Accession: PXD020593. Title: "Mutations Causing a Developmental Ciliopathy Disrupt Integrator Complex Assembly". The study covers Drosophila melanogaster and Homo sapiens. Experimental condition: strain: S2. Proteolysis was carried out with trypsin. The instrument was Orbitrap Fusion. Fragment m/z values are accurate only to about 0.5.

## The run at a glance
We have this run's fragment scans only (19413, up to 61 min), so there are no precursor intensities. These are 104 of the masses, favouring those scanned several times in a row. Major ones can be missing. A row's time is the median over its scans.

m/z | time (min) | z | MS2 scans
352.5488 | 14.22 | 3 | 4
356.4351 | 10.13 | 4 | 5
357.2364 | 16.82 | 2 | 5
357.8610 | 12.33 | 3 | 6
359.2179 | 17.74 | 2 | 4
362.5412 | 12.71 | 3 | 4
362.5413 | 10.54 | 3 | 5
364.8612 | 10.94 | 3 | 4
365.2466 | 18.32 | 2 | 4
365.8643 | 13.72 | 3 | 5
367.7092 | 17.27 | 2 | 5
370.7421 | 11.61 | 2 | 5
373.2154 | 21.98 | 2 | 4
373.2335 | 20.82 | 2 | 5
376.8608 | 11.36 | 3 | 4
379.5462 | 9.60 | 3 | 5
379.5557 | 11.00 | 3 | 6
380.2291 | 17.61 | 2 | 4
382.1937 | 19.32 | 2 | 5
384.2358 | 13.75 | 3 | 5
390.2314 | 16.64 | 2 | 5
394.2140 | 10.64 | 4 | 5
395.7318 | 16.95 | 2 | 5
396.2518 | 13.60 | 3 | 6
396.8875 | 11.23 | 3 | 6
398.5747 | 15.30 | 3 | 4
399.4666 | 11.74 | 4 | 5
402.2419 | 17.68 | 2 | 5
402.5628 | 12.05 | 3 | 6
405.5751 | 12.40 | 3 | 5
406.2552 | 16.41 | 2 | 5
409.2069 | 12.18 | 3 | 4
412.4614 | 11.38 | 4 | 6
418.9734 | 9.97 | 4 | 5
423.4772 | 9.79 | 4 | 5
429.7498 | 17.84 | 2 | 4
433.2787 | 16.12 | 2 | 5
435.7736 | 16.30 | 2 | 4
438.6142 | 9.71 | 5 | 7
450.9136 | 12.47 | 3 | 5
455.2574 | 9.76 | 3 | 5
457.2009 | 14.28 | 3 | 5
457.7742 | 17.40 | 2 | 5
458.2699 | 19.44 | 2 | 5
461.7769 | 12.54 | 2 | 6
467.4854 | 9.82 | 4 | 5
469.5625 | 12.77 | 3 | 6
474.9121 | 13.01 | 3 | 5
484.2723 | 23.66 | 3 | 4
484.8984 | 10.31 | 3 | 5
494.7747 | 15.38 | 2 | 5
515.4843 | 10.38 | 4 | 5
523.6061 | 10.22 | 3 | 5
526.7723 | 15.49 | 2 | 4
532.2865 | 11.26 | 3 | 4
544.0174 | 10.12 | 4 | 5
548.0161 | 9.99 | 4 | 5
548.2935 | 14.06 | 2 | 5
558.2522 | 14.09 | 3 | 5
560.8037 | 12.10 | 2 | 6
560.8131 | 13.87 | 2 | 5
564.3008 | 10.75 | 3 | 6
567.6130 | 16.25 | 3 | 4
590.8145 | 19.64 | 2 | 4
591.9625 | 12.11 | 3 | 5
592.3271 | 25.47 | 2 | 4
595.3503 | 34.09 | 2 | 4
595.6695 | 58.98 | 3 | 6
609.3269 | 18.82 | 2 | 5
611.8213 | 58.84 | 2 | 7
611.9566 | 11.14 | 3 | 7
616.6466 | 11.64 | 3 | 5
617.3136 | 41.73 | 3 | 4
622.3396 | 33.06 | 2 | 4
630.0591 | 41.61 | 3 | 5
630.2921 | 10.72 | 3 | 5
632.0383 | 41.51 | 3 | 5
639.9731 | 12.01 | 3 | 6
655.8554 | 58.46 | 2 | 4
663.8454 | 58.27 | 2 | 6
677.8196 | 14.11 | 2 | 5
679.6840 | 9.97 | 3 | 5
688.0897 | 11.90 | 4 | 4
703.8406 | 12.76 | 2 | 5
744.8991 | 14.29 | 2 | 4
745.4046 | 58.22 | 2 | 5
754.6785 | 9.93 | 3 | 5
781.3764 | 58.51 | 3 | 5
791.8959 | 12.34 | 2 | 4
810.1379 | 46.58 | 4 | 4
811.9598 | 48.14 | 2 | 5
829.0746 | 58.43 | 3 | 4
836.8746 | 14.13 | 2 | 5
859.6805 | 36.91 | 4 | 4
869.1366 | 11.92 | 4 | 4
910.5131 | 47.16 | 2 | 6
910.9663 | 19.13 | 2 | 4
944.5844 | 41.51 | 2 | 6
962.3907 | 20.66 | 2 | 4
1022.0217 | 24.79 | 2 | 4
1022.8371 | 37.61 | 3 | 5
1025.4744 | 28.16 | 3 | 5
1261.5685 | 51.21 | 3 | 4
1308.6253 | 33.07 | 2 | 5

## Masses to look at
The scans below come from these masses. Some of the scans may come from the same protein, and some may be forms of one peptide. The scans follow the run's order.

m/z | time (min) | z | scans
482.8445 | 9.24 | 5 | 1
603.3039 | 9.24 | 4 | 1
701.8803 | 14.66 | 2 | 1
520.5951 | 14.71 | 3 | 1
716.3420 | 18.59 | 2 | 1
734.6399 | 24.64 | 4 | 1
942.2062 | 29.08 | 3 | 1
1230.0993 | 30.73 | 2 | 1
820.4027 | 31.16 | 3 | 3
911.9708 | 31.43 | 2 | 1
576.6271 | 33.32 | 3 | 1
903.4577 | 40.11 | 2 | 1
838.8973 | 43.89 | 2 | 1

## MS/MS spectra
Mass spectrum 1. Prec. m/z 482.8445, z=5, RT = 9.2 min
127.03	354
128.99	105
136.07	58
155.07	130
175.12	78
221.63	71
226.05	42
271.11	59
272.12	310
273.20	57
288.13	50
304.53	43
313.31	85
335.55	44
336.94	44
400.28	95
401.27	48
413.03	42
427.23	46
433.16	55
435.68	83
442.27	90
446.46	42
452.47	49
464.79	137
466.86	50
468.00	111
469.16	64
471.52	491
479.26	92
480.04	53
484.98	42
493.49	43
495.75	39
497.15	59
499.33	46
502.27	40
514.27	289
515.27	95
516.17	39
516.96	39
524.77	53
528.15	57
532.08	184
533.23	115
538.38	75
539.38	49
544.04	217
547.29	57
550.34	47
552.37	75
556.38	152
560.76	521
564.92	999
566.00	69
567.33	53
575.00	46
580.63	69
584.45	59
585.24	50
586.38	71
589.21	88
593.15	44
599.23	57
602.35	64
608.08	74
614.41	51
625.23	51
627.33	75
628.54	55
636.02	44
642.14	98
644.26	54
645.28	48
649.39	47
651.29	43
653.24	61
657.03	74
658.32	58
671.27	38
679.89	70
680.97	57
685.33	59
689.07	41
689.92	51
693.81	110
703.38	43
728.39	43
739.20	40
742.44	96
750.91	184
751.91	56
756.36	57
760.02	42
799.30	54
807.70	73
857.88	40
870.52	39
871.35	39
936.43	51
Call: GPMRPNQGYRPQSANNQNKPR
Confidence: 0.99
From: Trailer hitch, isoform H (tral, M9PF20)
Ion assignments:
127.03: a2
136.07: immonium Y
155.07: b2
175.12: y1
272.12: y2
400.28: y3
435.68: y7^2
442.27: b4
471.52: y8^2
479.26: parent-H2O^5
514.27: y4
515.27: y4 isotope
544.04: y14^3
653.24: b6
756.36: y6

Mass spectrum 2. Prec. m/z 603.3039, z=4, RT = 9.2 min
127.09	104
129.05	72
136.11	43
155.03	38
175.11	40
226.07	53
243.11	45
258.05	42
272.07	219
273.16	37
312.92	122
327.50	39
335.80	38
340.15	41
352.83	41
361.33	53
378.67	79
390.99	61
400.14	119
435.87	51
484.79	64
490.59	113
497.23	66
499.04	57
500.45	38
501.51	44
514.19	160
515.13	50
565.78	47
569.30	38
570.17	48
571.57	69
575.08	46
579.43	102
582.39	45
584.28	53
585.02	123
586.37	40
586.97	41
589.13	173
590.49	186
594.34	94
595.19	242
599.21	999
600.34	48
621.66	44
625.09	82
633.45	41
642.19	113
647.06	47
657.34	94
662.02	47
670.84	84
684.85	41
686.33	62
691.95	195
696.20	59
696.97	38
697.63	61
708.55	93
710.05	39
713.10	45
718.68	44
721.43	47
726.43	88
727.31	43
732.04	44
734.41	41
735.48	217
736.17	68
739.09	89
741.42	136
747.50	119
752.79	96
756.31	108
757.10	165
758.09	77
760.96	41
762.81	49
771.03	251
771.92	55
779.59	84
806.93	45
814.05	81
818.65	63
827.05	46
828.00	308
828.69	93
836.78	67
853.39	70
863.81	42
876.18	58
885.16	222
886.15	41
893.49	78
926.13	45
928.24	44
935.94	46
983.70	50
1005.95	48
Same neutral mass as scan 1, at another charge and at about the same time. The peaks in common include that scan's b2, y1, y2, y3, y4 and y6.
Call: GPMRPNQGYRPQSANNQNKPR
Confidence: 0.99
From: Trailer hitch, isoform H (tral, M9PF20)
Ion assignments:
155.03: b2
175.11: y1
272.07: y2
400.14: y3
490.59: b13^3
497.23: y4-NH3
514.19: y4
515.13: y4 isotope
579.43: b10^2
590.49: b16^3
642.19: y5
691.95: b12^2
726.43: b13-H2O^2
735.48: b13^2
752.79: y19^3
756.31: y6
771.03: b14^2
828.00: b15^2
885.16: b16^2

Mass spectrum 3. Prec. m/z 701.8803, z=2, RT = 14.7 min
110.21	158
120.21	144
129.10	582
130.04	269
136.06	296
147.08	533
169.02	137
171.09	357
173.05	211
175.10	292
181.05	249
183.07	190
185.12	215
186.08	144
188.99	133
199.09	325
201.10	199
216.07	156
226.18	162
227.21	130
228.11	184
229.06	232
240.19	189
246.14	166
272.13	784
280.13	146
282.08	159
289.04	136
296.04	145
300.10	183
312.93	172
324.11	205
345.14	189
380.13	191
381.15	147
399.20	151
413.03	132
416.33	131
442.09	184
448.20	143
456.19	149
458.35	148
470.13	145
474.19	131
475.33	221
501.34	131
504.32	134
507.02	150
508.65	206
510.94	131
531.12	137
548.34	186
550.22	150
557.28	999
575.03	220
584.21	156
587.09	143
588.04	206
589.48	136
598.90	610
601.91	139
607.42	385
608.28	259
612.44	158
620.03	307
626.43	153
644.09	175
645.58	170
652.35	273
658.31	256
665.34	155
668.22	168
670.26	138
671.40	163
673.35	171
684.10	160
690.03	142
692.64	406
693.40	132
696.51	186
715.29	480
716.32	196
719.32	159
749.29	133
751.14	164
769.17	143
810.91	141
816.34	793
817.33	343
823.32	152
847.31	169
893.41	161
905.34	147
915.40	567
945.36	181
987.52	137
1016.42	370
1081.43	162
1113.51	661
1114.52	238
Call: TSTPTVTGQNAVVK
Confidence: 0.99
From: Retinoblastoma family protein (Rbf, Q24472)
Ion assignments:
147.08: y1
188.99: b2
228.11: y2-H2O
229.06: y2-NH3
246.14: y2
345.14: y3
399.20: y4-NH3
416.33: y4
458.35: y9^2
470.13: b5-H2O
508.65: y10^2
557.28: y11^2
587.09: b6
658.31: y6
670.26: b7-H2O
692.64: parent-H2O^2
715.29: y7
716.32: y7 isotope
816.34: y8
817.33: y8 isotope
915.40: y9
1016.42: y10
1113.51: y11
1114.52: y11 isotope

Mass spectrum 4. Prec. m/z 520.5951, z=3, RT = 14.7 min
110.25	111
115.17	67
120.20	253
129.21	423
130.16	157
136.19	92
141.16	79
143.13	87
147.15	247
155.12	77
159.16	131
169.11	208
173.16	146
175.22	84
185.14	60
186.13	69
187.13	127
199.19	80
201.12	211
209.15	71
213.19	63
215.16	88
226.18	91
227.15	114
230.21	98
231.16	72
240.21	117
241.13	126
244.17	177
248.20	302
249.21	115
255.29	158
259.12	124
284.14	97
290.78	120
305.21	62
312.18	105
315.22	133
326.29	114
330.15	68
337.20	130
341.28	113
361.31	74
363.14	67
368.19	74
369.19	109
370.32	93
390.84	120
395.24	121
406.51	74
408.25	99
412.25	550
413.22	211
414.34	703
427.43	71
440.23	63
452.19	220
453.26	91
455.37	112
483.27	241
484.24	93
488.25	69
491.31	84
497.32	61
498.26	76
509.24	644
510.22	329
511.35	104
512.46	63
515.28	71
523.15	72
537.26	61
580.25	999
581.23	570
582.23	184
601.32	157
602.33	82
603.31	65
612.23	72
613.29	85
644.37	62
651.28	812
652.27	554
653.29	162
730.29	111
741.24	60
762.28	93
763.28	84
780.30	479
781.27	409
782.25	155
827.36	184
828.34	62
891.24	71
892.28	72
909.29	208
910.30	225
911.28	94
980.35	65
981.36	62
Call: KDPAPAAEEAAGGFTK
Confidence: 0.99
From: La protein homolog (La, P40796)
Ion assignments:
147.15: y1
244.17: b2
248.20: y2
255.29: b5^2 or y5^2
290.78: b6^2 or y6^2
326.29: b7^2 or y7^2
390.84: y8^2 or b8^2
395.24: y3
412.25: b4
413.22: b4 isotope
452.19: y4
453.26: y4 isotope
455.37: y9^2 or b9^2
509.24: y5 or b5
580.25: y6 or b6
651.28: y7 or b7
762.28: b8-H2O or y8-H2O
780.30: y8 or b8
909.29: y9 or b9

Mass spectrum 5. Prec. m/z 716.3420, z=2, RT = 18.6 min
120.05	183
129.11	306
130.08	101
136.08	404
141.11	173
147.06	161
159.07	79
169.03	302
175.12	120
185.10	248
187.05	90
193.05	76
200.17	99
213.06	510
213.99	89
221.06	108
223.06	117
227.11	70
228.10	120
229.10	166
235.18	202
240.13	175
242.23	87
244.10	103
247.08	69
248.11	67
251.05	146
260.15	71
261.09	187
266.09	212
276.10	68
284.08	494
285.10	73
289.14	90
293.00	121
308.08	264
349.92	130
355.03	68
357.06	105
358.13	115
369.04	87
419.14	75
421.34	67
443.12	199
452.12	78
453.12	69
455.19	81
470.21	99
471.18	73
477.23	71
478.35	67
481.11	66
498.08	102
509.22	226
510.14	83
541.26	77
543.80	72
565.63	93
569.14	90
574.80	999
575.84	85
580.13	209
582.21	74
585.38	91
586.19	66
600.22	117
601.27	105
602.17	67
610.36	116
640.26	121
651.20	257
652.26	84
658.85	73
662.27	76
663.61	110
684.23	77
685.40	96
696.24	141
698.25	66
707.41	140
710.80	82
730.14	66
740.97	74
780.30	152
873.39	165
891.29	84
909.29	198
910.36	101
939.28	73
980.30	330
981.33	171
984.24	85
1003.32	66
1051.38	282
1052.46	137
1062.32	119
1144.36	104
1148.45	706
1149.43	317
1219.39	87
Call: DPAPAAEEAAGGFTK
Confidence: 0.99
From: La protein homolog (La, P40796)
Ion assignments:
120.05: immonium F
129.11: y1-H2O
147.06: y1
213.06: b2
266.09: b3-H2O
284.08: b3
455.19: y9^2
509.22: y5
510.14: y5 isotope
574.80: y12^2
580.13: y6
610.36: y13^2
651.20: y7
658.85: y14^2
707.41: parent-H2O^2
780.30: y8
891.29: y9-H2O
909.29: y9
910.36: y9 isotope
980.30: y10
981.33: y10 isotope
1051.38: y11
1052.46: y11 isotope
1148.45: y12
1149.43: y12 isotope
1219.39: y13

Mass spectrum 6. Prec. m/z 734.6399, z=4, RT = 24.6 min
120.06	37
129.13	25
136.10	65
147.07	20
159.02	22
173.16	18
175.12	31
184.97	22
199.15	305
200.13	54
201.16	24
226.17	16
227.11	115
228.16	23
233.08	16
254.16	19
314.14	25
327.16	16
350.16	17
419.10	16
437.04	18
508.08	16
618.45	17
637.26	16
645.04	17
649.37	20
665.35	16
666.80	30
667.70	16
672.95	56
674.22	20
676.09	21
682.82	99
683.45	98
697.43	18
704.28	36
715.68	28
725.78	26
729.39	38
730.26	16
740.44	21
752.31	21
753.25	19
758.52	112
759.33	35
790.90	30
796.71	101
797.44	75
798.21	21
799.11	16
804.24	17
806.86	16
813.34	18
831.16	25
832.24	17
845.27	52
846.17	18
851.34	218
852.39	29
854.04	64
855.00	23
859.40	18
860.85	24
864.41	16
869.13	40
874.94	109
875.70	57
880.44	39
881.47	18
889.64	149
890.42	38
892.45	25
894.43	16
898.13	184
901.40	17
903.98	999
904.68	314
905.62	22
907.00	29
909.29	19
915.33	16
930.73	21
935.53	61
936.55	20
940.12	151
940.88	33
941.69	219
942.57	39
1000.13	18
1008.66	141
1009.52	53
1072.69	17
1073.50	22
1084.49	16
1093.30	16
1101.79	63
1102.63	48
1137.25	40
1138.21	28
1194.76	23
Call: ILSAYDAGEHTALNDQSLRPPVTPLTR
Confidence: 0.99
From: Retinoblastoma family protein (Rbf, Q24472)
Ion assignments:
136.10: immonium Y
175.12: y1
199.15: a2
227.11: b2
314.14: b3
682.82: y12^2
740.44: y13^2
758.52: y21^3
797.44: y14^2
851.34: y23^3
854.04: y15^2
874.94: y24^3
889.64: y16^2
898.13: y25-H2O^3 or y25-NH3^3
903.98: y25^3
940.12: y17^2
941.69: b18-H2O^2 or y26^3
1008.66: y18^2
1101.79: y20^2
1137.25: y21^2
1194.76: y22^2

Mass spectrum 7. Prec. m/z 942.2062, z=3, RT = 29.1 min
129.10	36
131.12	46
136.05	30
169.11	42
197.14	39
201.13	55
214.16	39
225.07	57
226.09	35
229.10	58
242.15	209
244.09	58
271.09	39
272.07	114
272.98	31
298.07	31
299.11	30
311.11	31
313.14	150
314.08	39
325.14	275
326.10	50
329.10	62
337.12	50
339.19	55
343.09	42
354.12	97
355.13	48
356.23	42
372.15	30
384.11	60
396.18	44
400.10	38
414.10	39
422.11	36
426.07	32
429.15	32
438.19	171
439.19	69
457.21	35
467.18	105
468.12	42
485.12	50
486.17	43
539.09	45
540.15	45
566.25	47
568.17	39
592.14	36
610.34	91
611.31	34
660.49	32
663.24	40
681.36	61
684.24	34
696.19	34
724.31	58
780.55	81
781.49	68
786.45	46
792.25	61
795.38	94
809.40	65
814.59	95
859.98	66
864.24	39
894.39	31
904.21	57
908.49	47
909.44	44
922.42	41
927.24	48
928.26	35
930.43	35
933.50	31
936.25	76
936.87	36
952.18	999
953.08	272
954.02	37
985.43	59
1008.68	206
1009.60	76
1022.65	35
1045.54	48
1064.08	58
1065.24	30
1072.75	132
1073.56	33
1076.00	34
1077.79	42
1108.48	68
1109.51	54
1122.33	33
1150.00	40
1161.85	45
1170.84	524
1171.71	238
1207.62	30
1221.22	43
Call: IQAATPVQIPSTGPGAQVSLLANPLKPR
Confidence: 0.99
From: Tumor-supressor protein (l(3)mbt, O76931)
Ion assignments:
225.07: b2-NH3
242.15: b2
272.07: y2
313.14: b3
384.11: b4
467.18: b5-H2O
468.12: b5-H2O isotope
485.12: b5
610.34: y5
611.31: y5 isotope
724.31: y6
795.38: y7
814.59: y24^3
859.98: y17^2
908.49: y8
922.42: b9
952.18: y19^2
1008.68: y20^2
1072.75: y21^2
1170.84: y23^2
1221.22: y24^2

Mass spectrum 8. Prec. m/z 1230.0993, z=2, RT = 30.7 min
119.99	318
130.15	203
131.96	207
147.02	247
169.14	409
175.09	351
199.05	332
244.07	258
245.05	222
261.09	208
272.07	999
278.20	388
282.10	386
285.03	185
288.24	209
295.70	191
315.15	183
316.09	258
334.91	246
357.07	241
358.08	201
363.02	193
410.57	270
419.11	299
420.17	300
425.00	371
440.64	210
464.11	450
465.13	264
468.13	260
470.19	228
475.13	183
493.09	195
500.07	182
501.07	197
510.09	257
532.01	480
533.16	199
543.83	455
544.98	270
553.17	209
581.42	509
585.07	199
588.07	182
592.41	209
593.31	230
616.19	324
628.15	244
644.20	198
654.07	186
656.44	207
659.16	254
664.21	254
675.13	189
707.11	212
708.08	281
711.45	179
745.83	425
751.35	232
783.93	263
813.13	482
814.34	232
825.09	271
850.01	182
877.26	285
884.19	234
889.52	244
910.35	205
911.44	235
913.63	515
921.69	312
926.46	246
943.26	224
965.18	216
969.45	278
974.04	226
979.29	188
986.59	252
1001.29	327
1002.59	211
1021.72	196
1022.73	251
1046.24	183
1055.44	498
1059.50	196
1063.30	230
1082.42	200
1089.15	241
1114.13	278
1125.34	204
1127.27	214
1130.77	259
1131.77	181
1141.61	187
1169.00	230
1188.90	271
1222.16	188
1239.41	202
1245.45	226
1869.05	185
Call: DGVFIYFEDNAGVIVNNKGEMK
Confidence: 0.80
Competing matches: DGVFLYFEDNAGVIVNNKGEMK 0.10
I/L variants: identical fragment masses.
From: Large ribosomal subunit protein uL14 (RpL23, P48159)
Ion assignments (best match):
119.99: immonium F
147.02: y1
244.07: a3
261.09: y2-NH3
272.07: b3
278.20: y2
419.11: b4
464.11: y4
532.01: b5
533.16: b5 isotope

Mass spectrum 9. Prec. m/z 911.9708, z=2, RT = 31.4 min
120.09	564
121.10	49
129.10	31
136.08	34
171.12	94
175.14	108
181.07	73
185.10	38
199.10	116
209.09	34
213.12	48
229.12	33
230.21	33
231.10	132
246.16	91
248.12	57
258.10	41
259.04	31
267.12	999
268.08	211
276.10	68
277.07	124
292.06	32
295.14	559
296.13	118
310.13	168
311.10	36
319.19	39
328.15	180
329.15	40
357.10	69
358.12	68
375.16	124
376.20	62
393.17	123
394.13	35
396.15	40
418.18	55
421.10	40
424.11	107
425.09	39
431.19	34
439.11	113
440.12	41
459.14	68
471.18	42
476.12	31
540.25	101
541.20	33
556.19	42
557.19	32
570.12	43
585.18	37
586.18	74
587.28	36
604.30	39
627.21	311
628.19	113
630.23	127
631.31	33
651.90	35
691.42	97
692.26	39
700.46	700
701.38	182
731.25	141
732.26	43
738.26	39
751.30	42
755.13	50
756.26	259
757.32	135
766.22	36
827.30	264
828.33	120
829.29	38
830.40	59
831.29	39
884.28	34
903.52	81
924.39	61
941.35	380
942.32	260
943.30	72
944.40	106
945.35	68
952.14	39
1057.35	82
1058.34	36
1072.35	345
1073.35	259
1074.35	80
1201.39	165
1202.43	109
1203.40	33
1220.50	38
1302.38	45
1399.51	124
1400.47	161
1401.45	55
Call: QFVIDYLNVTPDVSGR
Confidence: 0.99
From: Retinoblastoma family protein (Rbf, Q24472)
Ion assignments:
120.09: immonium F
136.08: immonium Y
175.14: y1
248.12: a2
258.10: b2-H2O
276.10: b2
319.19: y3
357.10: b3-H2O
375.16: b3
418.18: y4
471.18: b4-NH3
585.18: b5-H2O
586.18: b5-NH3
587.28: b5-NH3 isotope
630.23: y6
631.31: y6 isotope
731.25: y7
732.26: y7 isotope
738.26: a6
766.22: b6
830.40: y8
831.29: y8 isotope
944.40: y9
945.35: y9 isotope
1057.35: y10
1058.34: y10 isotope
1220.50: y11

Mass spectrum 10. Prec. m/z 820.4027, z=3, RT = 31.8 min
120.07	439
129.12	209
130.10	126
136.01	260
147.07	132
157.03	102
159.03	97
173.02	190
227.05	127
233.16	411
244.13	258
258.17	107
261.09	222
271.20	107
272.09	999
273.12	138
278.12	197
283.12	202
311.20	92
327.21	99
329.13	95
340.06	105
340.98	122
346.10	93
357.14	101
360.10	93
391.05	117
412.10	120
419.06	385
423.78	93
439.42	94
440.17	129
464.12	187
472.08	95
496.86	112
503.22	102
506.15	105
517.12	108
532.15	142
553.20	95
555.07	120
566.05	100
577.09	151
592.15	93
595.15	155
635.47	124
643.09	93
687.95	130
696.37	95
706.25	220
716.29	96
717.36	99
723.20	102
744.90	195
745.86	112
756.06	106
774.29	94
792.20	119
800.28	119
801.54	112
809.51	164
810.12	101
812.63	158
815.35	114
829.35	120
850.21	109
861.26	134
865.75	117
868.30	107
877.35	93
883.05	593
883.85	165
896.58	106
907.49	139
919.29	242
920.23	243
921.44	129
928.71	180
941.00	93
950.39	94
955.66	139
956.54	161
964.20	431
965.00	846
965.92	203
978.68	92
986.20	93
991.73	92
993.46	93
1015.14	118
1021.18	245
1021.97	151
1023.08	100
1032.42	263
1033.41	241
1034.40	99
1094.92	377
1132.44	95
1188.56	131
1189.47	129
Call: DGVFIYFEDNAGVIVNNKGEMK
Confidence: 0.85
Competing matches: DGVFLYFEDNAGVIVNNKGEMK 0.10
I/L variants: identical fragment masses.
From: Large ribosomal subunit protein uL14 (RpL23, P48159)
Ion assignments (best match):
120.07: immonium F
136.01: immonium Y
147.07: y1
173.02: b2
244.13: a3
272.09: b3
278.12: y2
419.06: b4
464.12: y4
532.15: b5
592.15: y5
706.25: y6
744.90: y14^2
809.51: y15^2
877.35: b16^2
883.05: y16^2
919.29: y8
964.20: y17^2
1021.18: y18^2
1032.42: y9
1094.92: y19^2
1188.56: y11

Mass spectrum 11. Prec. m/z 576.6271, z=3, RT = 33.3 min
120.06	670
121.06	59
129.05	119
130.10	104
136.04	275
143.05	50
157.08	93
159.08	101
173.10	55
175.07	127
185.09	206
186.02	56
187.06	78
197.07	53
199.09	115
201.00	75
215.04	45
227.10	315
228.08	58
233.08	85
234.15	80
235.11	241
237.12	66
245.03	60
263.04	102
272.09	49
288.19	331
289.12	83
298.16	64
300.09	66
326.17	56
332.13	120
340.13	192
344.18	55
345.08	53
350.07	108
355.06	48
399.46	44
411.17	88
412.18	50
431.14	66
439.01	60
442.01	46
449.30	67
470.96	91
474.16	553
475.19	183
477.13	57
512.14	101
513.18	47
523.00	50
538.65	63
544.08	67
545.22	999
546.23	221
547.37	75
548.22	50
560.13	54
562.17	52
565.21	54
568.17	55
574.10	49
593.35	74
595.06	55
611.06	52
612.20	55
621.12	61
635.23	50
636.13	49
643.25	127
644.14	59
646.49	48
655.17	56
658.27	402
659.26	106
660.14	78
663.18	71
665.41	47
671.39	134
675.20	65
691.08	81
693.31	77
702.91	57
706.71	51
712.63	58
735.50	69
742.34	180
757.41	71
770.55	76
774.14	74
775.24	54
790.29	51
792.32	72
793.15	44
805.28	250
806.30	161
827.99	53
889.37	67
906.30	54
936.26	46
Call: VYSVVDEMFLAGEIR
Confidence: 0.99
From: AP complex subunit sigma (AP-2sigma, Q9VDC3)
Ion assignments:
120.06: immonium F
136.04: immonium Y
157.08: y1-H2O
175.07: y1
235.11: a2
245.03: b2-H2O
263.04: b2
288.19: y2
332.13: b3-H2O or b6^2
350.07: b3
431.14: b4-H2O
474.16: y4
475.19: y4 isotope
545.22: y5
546.23: y5 isotope
658.27: y6
659.26: y6 isotope
663.18: b6
792.32: b7
793.15: b7 isotope
805.28: y7
806.30: y7 isotope

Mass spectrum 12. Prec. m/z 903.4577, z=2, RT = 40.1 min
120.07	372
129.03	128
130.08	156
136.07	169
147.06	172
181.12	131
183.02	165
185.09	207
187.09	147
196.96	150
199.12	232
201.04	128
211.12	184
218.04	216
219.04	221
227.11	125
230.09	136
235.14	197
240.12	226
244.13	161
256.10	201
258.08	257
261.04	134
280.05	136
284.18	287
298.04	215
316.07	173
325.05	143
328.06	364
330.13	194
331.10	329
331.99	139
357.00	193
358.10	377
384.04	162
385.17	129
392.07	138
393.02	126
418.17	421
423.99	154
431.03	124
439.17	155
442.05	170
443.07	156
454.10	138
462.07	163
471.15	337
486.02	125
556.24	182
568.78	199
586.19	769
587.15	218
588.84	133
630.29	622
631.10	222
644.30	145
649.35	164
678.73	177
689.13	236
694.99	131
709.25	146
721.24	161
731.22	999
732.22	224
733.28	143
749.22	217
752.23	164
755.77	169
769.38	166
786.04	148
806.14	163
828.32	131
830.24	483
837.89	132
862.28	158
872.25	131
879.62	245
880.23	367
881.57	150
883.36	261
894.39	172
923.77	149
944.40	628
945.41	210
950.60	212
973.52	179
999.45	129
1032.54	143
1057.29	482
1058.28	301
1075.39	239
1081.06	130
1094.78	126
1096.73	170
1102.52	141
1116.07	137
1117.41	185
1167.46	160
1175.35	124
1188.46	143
Against scan 9, the neutral mass is about 17.03 Da lighter. Shared peaks include scan 9's y4, y6, y8, y9 and y10. Moved by the same mass: scan 9's b3 to 358.10, b6 to 749.22.
Call: [Gln->pyro-Glu]-QFVIDYLNVTPDVSGR
Confidence: 0.98
From: Retinoblastoma family protein (Rbf, Q24472)
Ion assignments:
120.07: immonium F
136.07: immonium Y
330.13: a3
358.10: b3
418.17: y4
454.10: b4-NH3
471.15: b4
586.19: b5
587.15: b5 isotope
630.29: y6
631.10: y6 isotope
721.24: a6
731.22: y7 or b6-H2O
749.22: b6
830.24: y8
862.28: b7
894.39: parent-H2O^2
944.40: y9
945.41: y9 isotope
1057.29: y10
1058.28: y10 isotope
1075.39: b9

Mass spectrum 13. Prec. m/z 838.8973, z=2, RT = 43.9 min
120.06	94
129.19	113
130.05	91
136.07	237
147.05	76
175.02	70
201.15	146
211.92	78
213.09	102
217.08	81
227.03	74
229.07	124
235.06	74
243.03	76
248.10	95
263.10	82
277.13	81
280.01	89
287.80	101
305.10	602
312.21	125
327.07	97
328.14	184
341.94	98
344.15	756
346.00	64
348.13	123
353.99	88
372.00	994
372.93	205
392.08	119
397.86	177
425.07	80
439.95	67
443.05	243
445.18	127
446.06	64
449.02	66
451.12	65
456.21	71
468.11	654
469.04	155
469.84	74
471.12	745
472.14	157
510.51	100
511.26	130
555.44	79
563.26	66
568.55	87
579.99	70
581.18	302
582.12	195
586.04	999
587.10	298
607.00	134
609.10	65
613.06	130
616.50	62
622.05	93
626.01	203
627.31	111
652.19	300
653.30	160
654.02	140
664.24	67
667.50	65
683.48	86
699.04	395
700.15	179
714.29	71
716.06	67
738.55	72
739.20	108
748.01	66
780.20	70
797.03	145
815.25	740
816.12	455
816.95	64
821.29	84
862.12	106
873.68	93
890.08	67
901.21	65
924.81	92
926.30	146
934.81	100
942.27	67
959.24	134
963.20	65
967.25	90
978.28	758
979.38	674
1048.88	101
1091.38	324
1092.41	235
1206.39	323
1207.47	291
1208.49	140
Call: unidentified

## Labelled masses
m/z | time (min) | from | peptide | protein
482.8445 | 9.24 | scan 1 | GPMRPNQGYRPQSANNQNKPR | tral
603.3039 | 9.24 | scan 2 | GPMRPNQGYRPQSANNQNKPR | tral
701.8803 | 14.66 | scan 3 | TSTPTVTGQNAVVK | Rbf
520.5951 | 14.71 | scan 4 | KDPAPAAEEAAGGFTK | La
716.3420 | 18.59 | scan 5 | DPAPAAEEAAGGFTK | La
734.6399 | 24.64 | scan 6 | ILSAYDAGEHTALNDQSLRPPVTPLTR | Rbf
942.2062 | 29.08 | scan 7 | IQAATPVQIPSTGPGAQVSLLANPLKPR | l(3)mbt
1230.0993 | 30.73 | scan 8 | DGVFIYFEDNAGVIVNNKGEMK (I or L uncertain) | RpL23
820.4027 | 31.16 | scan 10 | DGVFIYFEDNAGVIVNNKGEMK | RpL23
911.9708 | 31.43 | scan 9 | QFVIDYLNVTPDVSGR | Rbf
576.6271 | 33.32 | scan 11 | VYSVVDEMFLAGEIR | AP-2sigma
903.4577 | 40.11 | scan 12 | [Gln->pyro-Glu]-QFVIDYLNVTPDVSGR | Rbf
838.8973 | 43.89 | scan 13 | unknown | -

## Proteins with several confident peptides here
- Scans 3, 6, 9 and 12: 3 peptides of Retinoblastoma family protein (Rbf, Q24472). These scans cover residues 81-94, 334-360 and 706-721 of its 845 residues.
- Scans 4 and 5: 2 peptides of La protein homolog (La, P40796). These scans cover residues 34-49 of its 390 residues.